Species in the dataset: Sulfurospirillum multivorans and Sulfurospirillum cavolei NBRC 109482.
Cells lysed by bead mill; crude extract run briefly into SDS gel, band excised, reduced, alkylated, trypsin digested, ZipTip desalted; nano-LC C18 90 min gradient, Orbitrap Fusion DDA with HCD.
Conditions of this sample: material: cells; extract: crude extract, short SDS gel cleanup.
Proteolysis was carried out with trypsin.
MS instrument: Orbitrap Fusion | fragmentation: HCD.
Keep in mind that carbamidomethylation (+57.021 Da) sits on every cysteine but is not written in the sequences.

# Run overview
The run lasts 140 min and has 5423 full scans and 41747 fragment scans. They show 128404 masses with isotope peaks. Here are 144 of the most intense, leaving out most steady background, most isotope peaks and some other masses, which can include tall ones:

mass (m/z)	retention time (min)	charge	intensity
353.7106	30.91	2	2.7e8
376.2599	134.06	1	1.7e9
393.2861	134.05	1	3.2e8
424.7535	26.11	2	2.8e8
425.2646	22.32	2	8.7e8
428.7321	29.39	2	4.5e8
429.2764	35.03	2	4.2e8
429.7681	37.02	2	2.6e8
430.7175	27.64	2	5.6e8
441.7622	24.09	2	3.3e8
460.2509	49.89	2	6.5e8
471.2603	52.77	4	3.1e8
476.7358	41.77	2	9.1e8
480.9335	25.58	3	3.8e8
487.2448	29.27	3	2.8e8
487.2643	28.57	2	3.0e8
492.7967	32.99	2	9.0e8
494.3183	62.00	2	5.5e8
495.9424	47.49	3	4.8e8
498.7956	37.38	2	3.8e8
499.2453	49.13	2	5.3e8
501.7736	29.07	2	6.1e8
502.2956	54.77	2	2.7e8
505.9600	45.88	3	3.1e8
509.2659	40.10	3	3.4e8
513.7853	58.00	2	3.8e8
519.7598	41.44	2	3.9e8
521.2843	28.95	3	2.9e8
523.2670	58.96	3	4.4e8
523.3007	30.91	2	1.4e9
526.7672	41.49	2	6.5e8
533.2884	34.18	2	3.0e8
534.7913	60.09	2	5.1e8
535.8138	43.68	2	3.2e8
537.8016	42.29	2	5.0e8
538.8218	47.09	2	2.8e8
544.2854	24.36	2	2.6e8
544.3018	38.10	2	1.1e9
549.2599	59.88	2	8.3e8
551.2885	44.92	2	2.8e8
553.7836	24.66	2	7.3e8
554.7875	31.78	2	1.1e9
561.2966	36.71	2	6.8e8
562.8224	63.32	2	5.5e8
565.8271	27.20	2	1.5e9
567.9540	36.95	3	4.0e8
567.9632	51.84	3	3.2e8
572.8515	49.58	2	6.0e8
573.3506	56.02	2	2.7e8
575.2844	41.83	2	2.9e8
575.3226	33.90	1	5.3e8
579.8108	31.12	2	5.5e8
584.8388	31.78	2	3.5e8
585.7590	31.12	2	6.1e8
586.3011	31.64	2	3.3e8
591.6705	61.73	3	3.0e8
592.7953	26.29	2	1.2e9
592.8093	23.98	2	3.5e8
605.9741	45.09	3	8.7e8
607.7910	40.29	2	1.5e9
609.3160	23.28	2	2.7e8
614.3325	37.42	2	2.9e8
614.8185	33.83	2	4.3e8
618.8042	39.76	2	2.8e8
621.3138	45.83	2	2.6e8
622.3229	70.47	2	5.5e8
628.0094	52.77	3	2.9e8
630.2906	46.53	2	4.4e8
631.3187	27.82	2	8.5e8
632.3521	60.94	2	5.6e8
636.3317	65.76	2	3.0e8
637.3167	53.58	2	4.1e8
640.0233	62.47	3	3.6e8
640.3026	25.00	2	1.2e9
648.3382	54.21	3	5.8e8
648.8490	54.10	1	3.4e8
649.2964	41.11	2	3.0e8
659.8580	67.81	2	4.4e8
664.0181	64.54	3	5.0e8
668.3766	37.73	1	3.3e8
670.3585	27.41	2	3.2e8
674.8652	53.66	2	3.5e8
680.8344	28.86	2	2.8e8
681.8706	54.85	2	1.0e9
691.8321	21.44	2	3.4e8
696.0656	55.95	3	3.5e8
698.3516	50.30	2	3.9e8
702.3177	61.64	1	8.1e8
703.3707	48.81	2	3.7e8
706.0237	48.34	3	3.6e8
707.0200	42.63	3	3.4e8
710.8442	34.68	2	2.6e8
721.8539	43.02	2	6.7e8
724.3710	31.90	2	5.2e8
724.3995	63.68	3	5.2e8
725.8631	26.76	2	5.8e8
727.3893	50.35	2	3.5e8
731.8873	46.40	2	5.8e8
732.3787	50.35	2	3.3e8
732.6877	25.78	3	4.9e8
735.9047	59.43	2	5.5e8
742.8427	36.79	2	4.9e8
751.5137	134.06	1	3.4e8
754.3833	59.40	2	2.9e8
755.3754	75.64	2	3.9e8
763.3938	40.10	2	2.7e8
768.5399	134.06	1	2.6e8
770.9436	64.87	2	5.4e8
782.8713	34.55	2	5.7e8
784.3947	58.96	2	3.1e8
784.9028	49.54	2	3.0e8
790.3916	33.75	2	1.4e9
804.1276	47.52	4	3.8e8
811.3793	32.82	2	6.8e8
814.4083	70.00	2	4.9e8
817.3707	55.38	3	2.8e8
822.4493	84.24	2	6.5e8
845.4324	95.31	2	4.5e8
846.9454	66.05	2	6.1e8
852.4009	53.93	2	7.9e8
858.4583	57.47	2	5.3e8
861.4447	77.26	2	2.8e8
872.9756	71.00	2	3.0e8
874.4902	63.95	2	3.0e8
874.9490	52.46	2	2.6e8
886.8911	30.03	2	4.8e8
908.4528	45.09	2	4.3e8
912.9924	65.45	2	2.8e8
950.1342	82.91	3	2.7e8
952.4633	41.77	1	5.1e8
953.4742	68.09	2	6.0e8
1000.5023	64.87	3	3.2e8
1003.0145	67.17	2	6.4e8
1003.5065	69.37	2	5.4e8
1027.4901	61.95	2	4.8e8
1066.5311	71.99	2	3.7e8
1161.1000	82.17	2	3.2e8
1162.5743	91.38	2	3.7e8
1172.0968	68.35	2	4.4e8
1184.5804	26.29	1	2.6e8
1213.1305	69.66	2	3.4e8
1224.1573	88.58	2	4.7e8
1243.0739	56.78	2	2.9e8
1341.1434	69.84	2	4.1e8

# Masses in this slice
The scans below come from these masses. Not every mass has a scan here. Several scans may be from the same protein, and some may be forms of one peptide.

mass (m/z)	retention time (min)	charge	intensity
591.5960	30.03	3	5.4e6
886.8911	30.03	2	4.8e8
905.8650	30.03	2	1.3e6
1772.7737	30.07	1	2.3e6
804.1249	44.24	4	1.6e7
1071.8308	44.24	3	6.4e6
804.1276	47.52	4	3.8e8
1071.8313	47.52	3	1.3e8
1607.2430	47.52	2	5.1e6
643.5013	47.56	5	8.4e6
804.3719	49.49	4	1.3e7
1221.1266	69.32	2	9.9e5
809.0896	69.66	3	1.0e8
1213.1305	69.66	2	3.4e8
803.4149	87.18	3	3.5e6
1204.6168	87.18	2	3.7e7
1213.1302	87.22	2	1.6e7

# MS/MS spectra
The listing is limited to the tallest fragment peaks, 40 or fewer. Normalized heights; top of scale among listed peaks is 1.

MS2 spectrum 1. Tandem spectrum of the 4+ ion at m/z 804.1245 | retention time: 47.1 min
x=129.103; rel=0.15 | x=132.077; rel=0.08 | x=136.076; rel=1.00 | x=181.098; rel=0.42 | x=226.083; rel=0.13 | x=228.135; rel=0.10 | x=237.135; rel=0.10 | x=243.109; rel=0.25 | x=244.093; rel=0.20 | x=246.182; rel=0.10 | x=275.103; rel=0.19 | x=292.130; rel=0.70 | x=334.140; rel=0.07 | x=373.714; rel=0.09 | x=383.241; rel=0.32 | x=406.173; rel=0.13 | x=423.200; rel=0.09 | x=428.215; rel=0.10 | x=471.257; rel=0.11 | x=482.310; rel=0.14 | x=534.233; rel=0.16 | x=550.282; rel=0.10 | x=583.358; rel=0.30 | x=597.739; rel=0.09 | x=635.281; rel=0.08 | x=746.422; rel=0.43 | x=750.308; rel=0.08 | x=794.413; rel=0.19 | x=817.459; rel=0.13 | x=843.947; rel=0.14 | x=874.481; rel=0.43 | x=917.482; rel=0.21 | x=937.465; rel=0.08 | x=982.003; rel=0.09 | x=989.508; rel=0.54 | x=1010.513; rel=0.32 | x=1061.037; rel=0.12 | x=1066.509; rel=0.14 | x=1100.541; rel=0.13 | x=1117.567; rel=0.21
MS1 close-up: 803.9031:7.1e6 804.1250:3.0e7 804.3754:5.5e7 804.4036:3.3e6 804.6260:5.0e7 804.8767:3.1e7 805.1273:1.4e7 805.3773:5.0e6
Peak identities: 246.182: y2 +VK, 383.241: y3 +H, 482.310: y4 +V, 583.358: y5 +T, 746.422: y6 +Y, 373.714: y6^2, 817.459: y7 +A, 874.481: y8 +G, 989.508: y9 +D, 1117.567: y10 +Q, 794.413: y14^2, 843.947: y15^2 +V, 917.482: y16^2 +F, 982.003: y17^2 +E, 1010.513: y18^2 +G, 1061.037: y19^2 +T, 292.130: b2 +YQ, 406.173: b3 +N, 534.233: b4 +Q, 635.281: b5 +T, 750.308: b6 +D, 129.103: y1-H2O, 1100.541: y10-NH3, 550.282: y10-H2O^2, 275.103: b2-NH3, 228.135: int(QV), 237.135: int(VH), 243.109: int(QN), 244.093: int(DQ), 334.140: int(GEF), 471.257: int(VKDQ), 136.076: immonium Y
First choice: YQNQTDGDGNTGEFVKDQVQDGAYTVHVK, very high

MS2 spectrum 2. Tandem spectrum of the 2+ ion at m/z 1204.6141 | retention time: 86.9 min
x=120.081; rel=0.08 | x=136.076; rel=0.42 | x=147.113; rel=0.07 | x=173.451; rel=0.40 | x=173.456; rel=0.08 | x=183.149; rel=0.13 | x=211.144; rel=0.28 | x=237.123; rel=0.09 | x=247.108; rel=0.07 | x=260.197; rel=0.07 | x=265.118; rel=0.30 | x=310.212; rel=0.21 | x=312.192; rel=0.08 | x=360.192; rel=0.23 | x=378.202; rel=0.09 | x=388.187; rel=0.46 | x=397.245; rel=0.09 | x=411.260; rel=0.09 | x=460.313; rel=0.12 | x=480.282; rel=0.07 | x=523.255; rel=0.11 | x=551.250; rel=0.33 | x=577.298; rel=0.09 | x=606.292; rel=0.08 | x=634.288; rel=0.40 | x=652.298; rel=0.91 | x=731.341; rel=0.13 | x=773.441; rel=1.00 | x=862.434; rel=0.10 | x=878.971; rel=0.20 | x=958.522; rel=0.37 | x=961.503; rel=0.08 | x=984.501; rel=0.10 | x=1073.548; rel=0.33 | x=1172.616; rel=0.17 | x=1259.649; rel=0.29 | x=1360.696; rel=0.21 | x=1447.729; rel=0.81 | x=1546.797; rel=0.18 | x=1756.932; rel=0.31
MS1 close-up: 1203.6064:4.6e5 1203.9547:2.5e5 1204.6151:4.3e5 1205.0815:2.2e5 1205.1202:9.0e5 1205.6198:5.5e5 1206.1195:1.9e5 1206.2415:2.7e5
Peak identities: 147.113: y1 +K, 260.197: y2 +L, 460.313: y4 +SL, 773.441: y7 +PSE, 958.522: y9 +GQ, 1073.548: y10 +D, 1172.616: y11 +V, 1259.649: y12 +S, 1360.696: y13 +T, 1447.729: y14 +S, 1546.797: y15 +V, 1756.932: y17 +PL, 878.971: y17^2, 388.187: b3 +(pyro)-QYI, 551.250: b4 +Y, 652.298: b5 +T, 862.434: b7 +PL, 961.503: b8 +V, 634.288: b5-H2O, 731.341: b6-H2O, 247.108: a2, 360.192: a3, 523.255: a4, 183.149: int(PL-CO), 211.144: int(PL), 237.123: int(YT-CO), 265.118: int(YT), 310.212: int(PLV), 312.192: int(TPL), 378.202: int(IYT), 397.245: int(PLVS), 411.260: int(TPLV), 136.076: immonium Y
First choice: (pyro)-QYIYTPLVSTSVDGQPSESLLK, very high

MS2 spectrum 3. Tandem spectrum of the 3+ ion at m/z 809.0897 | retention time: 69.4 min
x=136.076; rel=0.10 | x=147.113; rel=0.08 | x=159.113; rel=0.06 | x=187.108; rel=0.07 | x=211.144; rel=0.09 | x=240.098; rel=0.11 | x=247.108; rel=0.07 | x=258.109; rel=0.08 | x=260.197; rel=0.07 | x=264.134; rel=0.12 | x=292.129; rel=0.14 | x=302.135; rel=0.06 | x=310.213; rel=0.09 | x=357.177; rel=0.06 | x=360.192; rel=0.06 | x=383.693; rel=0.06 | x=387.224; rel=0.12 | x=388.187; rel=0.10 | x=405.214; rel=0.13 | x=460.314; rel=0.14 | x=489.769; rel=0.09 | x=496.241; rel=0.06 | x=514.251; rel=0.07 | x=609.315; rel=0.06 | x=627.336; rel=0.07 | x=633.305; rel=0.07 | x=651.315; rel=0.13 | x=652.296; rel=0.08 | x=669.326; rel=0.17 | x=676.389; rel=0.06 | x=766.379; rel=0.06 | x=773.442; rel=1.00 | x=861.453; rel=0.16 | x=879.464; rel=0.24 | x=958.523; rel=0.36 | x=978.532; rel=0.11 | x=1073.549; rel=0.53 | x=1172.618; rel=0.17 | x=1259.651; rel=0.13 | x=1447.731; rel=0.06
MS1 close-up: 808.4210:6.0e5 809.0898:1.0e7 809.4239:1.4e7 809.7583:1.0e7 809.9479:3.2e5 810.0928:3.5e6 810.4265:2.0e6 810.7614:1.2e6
Against scan 2, this peptide measures about 17.03 Da heavier. Shared peaks include scan 2's y2, y4, y7, y9, y10, y11, y12 and y14. Moved by the same mass: that scan's b3 to 405.214, b5 to 669.326, b7 to 879.464, b8 to 978.532.
Peak identities: 147.113: y1 +K, 260.197: y2 +L, 460.314: y4 +SL, 676.389: y6 +SE, 773.442: y7 +P, 387.224: y7^2, 958.523: y9 +GQ, 1073.549: y10 +D, 1172.618: y11 +V, 1259.651: y12 +S, 1447.731: y14 +ST, 292.129: b2 +QY, 405.214: b3 +I, 669.326: b5 +YT, 766.379: b6 +P, 879.464: b7 +L, 978.532: b8 +V, 388.187: b3-NH3, 651.315: b5-H2O, 652.296: b5-NH3, 861.453: b7-H2O, 264.134: a2, 159.113: int(VS-CO), 187.108: int(VS), 211.144: int(PL), 302.135: int(SVD), 310.213: int(PLV), 514.251: int(PSESL), 627.336: int(PSESLL), 136.076: immonium Y
First choice: QYIYTPLVSTSVDGQPSESLLK, very high

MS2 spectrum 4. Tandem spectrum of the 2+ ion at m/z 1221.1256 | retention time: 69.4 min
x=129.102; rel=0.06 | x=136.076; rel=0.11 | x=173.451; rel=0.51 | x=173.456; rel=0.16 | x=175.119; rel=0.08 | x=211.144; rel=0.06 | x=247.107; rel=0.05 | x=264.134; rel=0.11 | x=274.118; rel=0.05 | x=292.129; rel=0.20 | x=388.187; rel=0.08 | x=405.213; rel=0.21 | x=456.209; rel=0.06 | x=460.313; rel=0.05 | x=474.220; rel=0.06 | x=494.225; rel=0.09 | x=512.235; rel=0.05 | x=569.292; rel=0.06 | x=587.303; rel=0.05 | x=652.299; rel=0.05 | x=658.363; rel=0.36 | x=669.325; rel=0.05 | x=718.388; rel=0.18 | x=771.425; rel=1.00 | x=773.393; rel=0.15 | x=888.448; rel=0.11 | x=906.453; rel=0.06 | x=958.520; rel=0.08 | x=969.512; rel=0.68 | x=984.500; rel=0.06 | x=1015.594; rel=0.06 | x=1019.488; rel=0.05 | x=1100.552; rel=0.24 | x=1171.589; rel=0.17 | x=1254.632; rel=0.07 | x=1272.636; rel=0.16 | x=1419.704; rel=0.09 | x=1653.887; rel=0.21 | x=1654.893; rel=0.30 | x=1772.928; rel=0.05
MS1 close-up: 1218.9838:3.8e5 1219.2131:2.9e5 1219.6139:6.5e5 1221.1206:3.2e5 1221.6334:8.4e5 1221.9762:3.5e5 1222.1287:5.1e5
Peak identities: 460.313: y4, 958.520: y9, 1772.928: y17, 292.129: b2 +QY, 405.213: b3 +I, 669.325: b5 +YT, 129.102: y1-H2O, 274.118: b2-H2O, 388.187: b3-NH3, 652.299: b5-NH3, 264.134: a2, 136.076: immonium Y
First choice: QYIYTP(ox)LVSTSVDGQPSESLLK, very low

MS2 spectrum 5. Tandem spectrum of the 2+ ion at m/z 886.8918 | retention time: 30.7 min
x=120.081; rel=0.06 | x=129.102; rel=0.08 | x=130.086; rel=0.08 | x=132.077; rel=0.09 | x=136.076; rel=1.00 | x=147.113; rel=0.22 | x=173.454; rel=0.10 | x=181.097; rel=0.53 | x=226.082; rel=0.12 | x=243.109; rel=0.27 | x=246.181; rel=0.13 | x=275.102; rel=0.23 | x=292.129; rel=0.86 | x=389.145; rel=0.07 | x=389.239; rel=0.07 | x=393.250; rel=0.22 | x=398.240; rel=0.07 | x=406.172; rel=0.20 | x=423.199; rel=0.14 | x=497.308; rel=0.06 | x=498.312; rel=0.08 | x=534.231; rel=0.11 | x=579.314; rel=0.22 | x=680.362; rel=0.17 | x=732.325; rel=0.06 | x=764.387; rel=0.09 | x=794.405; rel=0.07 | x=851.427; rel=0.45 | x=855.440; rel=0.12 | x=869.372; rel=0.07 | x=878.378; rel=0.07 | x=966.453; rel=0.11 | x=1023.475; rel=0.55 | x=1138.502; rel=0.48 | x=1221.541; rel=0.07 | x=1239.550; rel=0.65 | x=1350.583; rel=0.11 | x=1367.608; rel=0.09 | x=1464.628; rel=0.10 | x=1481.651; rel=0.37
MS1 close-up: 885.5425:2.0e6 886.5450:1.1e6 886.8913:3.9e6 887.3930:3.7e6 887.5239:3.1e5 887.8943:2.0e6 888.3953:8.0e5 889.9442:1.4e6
Compared with scan 1, the neutral mass is about 1440.70 Da lighter. Recurring here: that scan's b2, b3, b4 and y2.
Peak identities: 147.113: y1 +K, 246.181: y2 +V, 393.250: y3 +F, 579.314: y5 +GE, 680.362: y6 +T, 794.405: y7 +N, 851.427: y8 +G, 966.453: y9 +D, 1023.475: y10 +G, 1138.502: y11 +D, 1239.550: y12 +T, 1367.608: y13 +Q, 1481.651: y14 +N, 292.129: b2 +YQ, 406.172: b3 +N, 534.231: b4 +Q, 129.102: y1-H2O, 130.086: y1-NH3, 1221.541: y12-H2O, 1350.583: y13-NH3, 1464.628: y14-NH3, 732.325: y14-H2O^2, 275.102: b2-NH3, 389.145: b3-NH3, 878.378: p-NH3^2, 243.109: int(QN), 120.081: immonium F, 136.076: immonium Y
First choice: YQNQTDGDGNTGEFVK, very high

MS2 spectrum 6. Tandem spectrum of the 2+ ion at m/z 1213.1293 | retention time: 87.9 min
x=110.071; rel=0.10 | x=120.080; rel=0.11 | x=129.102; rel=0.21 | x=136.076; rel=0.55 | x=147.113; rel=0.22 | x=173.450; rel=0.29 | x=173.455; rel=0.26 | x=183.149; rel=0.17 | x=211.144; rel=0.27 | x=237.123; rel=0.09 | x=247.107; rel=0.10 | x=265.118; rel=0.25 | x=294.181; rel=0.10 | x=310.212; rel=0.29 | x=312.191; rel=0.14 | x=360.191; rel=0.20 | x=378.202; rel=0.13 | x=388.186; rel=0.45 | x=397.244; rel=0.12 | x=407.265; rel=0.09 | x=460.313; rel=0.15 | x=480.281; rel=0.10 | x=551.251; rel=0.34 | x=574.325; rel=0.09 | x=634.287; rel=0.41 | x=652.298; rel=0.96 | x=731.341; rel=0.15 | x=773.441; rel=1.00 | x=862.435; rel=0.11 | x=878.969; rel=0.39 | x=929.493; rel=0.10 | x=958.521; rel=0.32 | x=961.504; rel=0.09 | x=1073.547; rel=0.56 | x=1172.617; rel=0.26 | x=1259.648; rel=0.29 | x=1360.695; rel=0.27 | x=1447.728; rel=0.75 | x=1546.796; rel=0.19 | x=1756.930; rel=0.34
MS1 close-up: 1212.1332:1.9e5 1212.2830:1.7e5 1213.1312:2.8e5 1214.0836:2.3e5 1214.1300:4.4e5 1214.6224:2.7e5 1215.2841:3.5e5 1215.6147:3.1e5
The same neutral mass as scan 3, at another charge, but 19 min later. Recurring here: that scan's y1, y4, y7, y9, y10, y11, y12 and y14.
Peak identities: 147.113: y1 +K, 460.313: y4 +SLL, 773.441: y7 +PSE, 958.521: y9 +GQ, 1073.547: y10 +D, 1172.617: y11 +V, 1259.648: y12 +S, 1360.695: y13 +T, 1447.728: y14 +S, 1546.796: y15 +V, 1756.930: y17 +PL, 878.969: y17^2, 929.493: y18^2 +T, 129.102: y1-H2O, 388.186: b3-NH3, 551.251: b4-NH3, 652.298: b5-NH3, 862.435: b7-NH3, 961.504: b8-NH3, 183.149: int(PL-CO), 211.144: int(PL), 237.123: int(YT-CO), 247.107: int(YT-H2O), 265.118: int(YT), 294.181: int(TPL-H2O), 310.212: int(PLV), 312.191: int(TPL), 360.191: int(IYT-H2O), 378.202: int(IYT), 397.244: int(PLVS), 136.076: immonium Y
First choice: QYIYTPLVSTSVDGQPSESLLK, very high

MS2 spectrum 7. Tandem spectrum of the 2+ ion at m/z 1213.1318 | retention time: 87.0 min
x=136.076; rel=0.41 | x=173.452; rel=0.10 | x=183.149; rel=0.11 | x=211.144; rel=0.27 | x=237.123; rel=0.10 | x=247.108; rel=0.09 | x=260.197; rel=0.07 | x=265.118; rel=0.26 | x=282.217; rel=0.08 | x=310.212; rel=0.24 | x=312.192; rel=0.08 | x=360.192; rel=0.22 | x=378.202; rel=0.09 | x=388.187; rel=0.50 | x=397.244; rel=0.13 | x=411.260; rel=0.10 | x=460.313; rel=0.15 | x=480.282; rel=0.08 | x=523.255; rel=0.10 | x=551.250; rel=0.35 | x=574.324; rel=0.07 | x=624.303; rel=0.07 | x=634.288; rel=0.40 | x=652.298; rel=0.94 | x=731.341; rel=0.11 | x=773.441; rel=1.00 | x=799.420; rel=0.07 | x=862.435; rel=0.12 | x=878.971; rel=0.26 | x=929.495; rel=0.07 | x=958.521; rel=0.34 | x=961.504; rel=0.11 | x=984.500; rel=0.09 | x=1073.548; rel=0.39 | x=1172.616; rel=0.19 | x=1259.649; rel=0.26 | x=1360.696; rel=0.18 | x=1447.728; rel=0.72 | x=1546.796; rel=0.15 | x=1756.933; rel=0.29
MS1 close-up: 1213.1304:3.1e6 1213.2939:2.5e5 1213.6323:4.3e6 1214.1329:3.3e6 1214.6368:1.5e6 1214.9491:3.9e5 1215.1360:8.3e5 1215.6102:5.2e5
Same neutral mass as scan 3, in a different charge state, but 18 min later. Shared peaks include scan 3's y2, y4, y7, y9, y10, y11, y12 and y14.
Peak identities: 260.197: y2 +LK, 460.313: y4 +SL, 773.441: y7 +PSE, 958.521: y9 +GQ, 1073.548: y10 +D, 1172.616: y11 +V, 1259.649: y12 +S, 1360.696: y13 +T, 1447.728: y14 +S, 1546.796: y15 +V, 1756.933: y17 +PL, 878.971: y17^2, 929.495: y18^2 +T, 388.187: b3-NH3, 551.250: b4-NH3, 652.298: b5-NH3, 862.435: b7-NH3, 961.504: b8-NH3, 183.149: int(PL-CO), 211.144: int(PL), 237.123: int(YT-CO), 247.108: int(YT-H2O), 265.118: int(YT), 310.212: int(PLV), 312.192: int(TPL), 360.192: int(IYT-H2O), 378.202: int(IYT), 397.244: int(PLVS), 411.260: int(TPLV), 136.076: immonium Y
First choice: QYIYTPLVSTSVDGQPSESLLK, very high

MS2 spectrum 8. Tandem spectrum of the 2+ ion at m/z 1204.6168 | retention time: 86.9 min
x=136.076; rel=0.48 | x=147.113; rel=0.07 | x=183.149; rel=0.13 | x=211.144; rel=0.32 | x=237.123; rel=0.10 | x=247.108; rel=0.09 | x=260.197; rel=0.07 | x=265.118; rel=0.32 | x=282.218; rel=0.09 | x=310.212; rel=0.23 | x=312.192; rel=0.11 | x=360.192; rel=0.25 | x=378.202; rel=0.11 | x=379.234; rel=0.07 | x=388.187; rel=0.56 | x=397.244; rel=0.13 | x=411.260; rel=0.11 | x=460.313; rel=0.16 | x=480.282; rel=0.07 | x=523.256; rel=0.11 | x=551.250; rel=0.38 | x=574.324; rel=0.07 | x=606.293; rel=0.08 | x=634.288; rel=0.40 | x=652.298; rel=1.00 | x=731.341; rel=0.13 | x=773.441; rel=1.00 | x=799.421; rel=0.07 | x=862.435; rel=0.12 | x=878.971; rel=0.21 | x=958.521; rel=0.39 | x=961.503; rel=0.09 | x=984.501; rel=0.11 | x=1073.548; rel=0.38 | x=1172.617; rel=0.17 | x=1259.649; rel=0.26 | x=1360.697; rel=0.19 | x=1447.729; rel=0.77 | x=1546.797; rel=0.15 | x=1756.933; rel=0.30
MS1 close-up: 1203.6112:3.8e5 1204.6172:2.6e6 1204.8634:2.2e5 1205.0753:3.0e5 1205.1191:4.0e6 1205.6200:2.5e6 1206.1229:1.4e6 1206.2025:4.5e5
The same precursor as scan 2 and at about the same time. Recurring here: that scan's y10, y11, y12, y13, y14, y15, y17 and y17^2.
Peak identities: 147.113: y1 +K, 260.197: y2 +L, 460.313: y4 +SL, 773.441: y7 +PSE, 958.521: y9 +GQ, 1073.548: y10 +D, 1172.617: y11 +V, 1259.649: y12 +S, 1360.697: y13 +T, 1447.729: y14 +S, 1546.797: y15 +V, 1756.933: y17 +PL, 878.971: y17^2, 388.187: b3 +(pyro)-QYI, 551.250: b4 +Y, 652.298: b5 +T, 862.435: b7 +PL, 961.503: b8 +V, 634.288: b5-H2O, 731.341: b6-H2O, 247.108: a2, 360.192: a3, 523.256: a4, 183.149: int(PL-CO), 211.144: int(PL), 237.123: int(YT-CO), 265.118: int(YT), 310.212: int(PLV), 312.192: int(TPL), 378.202: int(IYT), 397.244: int(PLVS), 411.260: int(TPLV), 136.076: immonium Y
First choice: (pyro)-QYIYTPLVSTSVDGQPSESLLK, very high

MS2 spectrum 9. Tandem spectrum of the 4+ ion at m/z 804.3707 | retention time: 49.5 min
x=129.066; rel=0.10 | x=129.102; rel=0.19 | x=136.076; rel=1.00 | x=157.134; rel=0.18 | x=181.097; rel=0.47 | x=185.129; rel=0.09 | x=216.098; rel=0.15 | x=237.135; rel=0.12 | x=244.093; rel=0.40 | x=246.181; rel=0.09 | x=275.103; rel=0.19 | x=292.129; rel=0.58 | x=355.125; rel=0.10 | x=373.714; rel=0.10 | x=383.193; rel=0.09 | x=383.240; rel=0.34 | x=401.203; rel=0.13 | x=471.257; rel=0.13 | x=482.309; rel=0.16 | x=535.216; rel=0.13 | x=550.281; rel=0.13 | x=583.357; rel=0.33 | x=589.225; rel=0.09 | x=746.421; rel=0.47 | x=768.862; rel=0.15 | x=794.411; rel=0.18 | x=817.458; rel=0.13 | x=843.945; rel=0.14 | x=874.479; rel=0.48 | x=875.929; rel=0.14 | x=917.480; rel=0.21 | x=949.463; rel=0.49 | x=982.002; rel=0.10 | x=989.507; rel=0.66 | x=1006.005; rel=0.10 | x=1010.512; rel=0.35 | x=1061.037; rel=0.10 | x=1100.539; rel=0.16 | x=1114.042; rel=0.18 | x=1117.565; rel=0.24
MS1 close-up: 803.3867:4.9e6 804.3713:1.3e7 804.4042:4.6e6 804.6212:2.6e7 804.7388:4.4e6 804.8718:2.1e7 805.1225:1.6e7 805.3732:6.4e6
Compared with scan 1, the neutral mass is about 0.98 Da heavier. Recurring here: that scan's y9, y10, y14^2, y15^2, y16^2, y17^2, y18^2 and y19^2. Moved by the same mass: that scan's b4 to 535.216.
Peak identities: 246.181: y2 +VK, 383.240: y3 +H, 482.309: y4 +V, 583.357: y5 +T, 746.421: y6 +Y, 373.714: y6^2, 817.458: y7 +A, 874.479: y8 +G, 989.507: y9 +D, 1117.565: y10 +Q, 794.411: y14^2, 843.945: y15^2 +V, 917.480: y16^2 +F, 982.002: y17^2 +E, 1010.512: y18^2 +G, 1061.037: y19^2 +T, 292.129: b2 +YQ, 535.216: b4 +N(deam)Q, 129.102: y1-H2O, 1100.539: y10-NH3, 550.281: y10-H2O^2, 275.103: b2-NH3, 129.066: int(GA), 216.098: int(NT), 237.135: int(VH), 244.093: int(QN(deam)), 471.257: int(VKDQ), 136.076: immonium Y
First choice: YQN(deam)QTDGDGNTGEFVKDQVQDGAYTVHVK, moderate; alternatively YQNQ(deam)TDGDGNTGEFVKDQVQDGAYTVHVK, very low; alternatively YQNQTDGDGN(deam)TGEFVKDQVQDGAYTVHVK, very low
Positional isomers that this scan does not fully resolve.

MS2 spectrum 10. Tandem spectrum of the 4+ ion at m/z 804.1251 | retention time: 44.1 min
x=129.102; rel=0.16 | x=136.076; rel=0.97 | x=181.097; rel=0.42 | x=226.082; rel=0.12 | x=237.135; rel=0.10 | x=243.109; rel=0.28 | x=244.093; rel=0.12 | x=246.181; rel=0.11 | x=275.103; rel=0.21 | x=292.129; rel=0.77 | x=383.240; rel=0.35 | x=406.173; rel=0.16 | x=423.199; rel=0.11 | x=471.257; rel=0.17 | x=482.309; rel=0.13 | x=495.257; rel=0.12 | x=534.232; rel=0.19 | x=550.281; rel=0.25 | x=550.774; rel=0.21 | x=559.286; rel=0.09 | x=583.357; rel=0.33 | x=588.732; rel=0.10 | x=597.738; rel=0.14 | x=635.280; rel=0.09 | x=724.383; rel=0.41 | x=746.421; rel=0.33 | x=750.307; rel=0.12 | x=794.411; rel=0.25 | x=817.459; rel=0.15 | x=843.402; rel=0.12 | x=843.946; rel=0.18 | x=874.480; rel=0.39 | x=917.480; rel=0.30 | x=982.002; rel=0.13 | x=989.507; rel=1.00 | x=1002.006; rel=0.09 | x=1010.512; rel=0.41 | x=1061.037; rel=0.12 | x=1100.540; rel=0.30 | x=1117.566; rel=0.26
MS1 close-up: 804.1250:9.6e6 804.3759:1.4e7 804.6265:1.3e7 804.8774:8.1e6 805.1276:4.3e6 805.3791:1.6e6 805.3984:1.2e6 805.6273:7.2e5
The same precursor as scan 1, but 3 min earlier. Shared peaks include scan 1's y9, y10, y14^2, y15^2, y16^2, y17^2, y18^2 and y19^2.
Peak identities: 246.181: y2 +VK, 383.240: y3 +H, 482.309: y4 +V, 583.357: y5 +T, 746.421: y6 +Y, 817.459: y7 +A, 874.480: y8 +G, 989.507: y9 +D, 495.257: y9^2, 1117.566: y10 +Q, 559.286: y10^2, 794.411: y14^2, 843.946: y15^2 +V, 917.480: y16^2 +F, 982.002: y17^2 +E, 1010.512: y18^2 +G, 1061.037: y19^2 +T, 292.129: b2 +YQ, 406.173: b3 +N, 534.232: b4 +Q, 635.280: b5 +T, 750.307: b6 +D, 129.102: y1-H2O, 1100.540: y10-NH3, 550.281: y10-H2O^2, 550.774: y10-NH3^2, 1002.006: y18-NH3^2, 275.103: b2-NH3, 237.135: int(VH), 243.109: int(QN), 244.093: int(DQ), 471.257: int(VKDQ), 136.076: immonium Y
First choice: YQNQTDGDGNTGEFVKDQVQDGAYTVHVK, very high

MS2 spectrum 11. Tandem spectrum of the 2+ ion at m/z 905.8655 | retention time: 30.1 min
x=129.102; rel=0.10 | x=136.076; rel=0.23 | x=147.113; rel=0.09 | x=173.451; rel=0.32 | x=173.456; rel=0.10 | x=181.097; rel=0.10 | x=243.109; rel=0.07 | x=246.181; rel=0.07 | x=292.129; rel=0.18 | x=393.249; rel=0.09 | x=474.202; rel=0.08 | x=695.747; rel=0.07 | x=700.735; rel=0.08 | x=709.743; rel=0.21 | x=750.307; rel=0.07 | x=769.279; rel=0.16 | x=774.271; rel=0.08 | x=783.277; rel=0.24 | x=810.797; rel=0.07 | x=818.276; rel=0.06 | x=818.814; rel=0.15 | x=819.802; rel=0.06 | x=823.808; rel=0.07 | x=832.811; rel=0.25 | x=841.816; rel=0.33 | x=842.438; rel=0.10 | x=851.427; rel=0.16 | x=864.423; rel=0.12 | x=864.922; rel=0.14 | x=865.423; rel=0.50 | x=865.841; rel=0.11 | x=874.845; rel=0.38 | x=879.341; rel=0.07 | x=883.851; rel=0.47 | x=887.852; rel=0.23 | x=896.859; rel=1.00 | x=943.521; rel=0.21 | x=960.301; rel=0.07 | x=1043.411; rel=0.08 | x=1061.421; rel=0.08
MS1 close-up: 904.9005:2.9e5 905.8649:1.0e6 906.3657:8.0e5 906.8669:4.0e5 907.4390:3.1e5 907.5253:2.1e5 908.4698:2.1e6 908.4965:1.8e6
Peak identities: 147.113: y1 +K, 246.181: y2 +V, 393.249: y3 +F, 851.427: y8, 1061.421: y10 +GD(ca), 292.129: b2 +YQ, 750.307: b6, 960.301: b8 +GD(ca), 129.102: y1-H2O, 1043.411: y10-H2O, 896.859: p-H2O^2, 136.076: immonium Y
First choice: YQNQTDGDGNTGEFVK, carrying a calcium ion in place of two protons (+37.947 Da) at an undetermined site, low

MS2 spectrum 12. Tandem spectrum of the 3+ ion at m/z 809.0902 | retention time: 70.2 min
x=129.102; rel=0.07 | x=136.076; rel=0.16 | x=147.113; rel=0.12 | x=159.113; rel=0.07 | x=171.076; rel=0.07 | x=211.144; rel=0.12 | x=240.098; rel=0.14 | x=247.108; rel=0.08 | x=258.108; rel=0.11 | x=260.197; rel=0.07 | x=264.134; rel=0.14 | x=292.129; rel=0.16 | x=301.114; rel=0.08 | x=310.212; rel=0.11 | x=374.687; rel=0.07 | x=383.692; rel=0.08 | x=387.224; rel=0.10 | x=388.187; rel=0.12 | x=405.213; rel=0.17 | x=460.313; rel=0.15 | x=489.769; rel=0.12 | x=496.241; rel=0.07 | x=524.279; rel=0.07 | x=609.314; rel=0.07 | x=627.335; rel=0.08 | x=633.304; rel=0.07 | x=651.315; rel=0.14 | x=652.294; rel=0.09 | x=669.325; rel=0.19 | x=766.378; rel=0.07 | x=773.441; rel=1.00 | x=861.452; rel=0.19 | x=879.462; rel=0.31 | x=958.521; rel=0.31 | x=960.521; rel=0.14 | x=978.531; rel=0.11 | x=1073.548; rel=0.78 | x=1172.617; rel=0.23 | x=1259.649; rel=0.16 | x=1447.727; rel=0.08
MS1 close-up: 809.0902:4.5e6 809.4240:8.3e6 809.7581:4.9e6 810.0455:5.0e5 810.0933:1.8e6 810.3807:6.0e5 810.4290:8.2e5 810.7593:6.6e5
Same neutral mass as scan 7, at another charge, but 17 min earlier. Recurring here: that scan's y2, y4, y7, y9, y10, y11, y12 and y14.
Peak identities: 147.113: y1 +K, 260.197: y2 +L, 460.313: y4 +SL, 773.441: y7 +PSE, 387.224: y7^2, 958.521: y9 +GQ, 1073.548: y10 +D, 1172.617: y11 +V, 1259.649: y12 +S, 1447.727: y14 +ST, 292.129: b2 +QY, 405.213: b3 +I, 669.325: b5 +YT, 766.378: b6 +P, 879.462: b7 +L, 978.531: b8 +V, 129.102: y1-H2O, 388.187: b3-NH3, 651.315: b5-H2O, 652.294: b5-NH3, 861.452: b7-H2O, 960.521: b8-H2O, 264.134: a2, 211.144: int(PL), 301.114: int(DGQ), 310.212: int(PLV), 627.335: int(PSESLL), 136.076: immonium Y
First choice: QYIYTPLVSTSVDGQPSESLLK, very high

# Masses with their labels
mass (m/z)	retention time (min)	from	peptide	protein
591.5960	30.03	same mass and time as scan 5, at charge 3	YQNQTDGDGNTGEFVK	Porin (A0AA86DZD5)
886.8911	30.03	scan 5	YQNQTDGDGNTGEFVK	Porin (A0AA86DZD5)
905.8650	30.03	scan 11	YQNQTDGDGNTGEFVK with a calcium ion in place of two protons (+37.947 Da); the site is not settled (only a guess)	Porin (A0AA86DZD5), if the peptide is right
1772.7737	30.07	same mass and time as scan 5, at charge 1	YQNQTDGDGNTGEFVK	Porin (A0AA86DZD5)
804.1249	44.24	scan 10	YQNQTDGDGNTGEFVKDQVQDGAYTVHVK	Porin (A0AA86DZD5)
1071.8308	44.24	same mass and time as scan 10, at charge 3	YQNQTDGDGNTGEFVKDQVQDGAYTVHVK	Porin (A0AA86DZD5)
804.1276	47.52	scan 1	YQNQTDGDGNTGEFVKDQVQDGAYTVHVK	Porin (A0AA86DZD5)
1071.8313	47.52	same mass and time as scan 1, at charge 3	YQNQTDGDGNTGEFVKDQVQDGAYTVHVK	Porin (A0AA86DZD5)
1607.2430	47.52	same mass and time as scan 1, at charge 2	YQNQTDGDGNTGEFVKDQVQDGAYTVHVK	Porin (A0AA86DZD5)
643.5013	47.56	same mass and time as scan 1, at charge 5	YQNQTDGDGNTGEFVKDQVQDGAYTVHVK	Porin (A0AA86DZD5)
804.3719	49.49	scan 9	YQN(deam)QTDGDGNTGEFVKDQVQDGAYTVHVK (site uncertain)	Porin (A0AA86DZD5)
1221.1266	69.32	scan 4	QYIYTP(ox)LVSTSVDGQPSESLLK (only a guess)	Porin (A0AA86DZD5), if the peptide is right
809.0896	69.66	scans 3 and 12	QYIYTPLVSTSVDGQPSESLLK	Porin (A0AA86DZD5)
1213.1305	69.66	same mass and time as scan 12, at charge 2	QYIYTPLVSTSVDGQPSESLLK	Porin (A0AA86DZD5)
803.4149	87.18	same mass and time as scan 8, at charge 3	(pyro)-QYIYTPLVSTSVDGQPSESLLK	Porin (A0AA86DZD5)
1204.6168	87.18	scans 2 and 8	(pyro)-QYIYTPLVSTSVDGQPSESLLK	Porin (A0AA86DZD5)
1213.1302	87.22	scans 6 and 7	QYIYTPLVSTSVDGQPSESLLK	Porin (A0AA86DZD5)

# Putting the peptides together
- Scans 1, 2, 3, 5, 6, 7, 8, 9, 10 and 12: 3 peptides of Porin (SMUL_3013, A0AA86DZD5). These scans cover residues 123-144 and 174-202 of its 416 residues. Scans 4 and 11 may belong here too.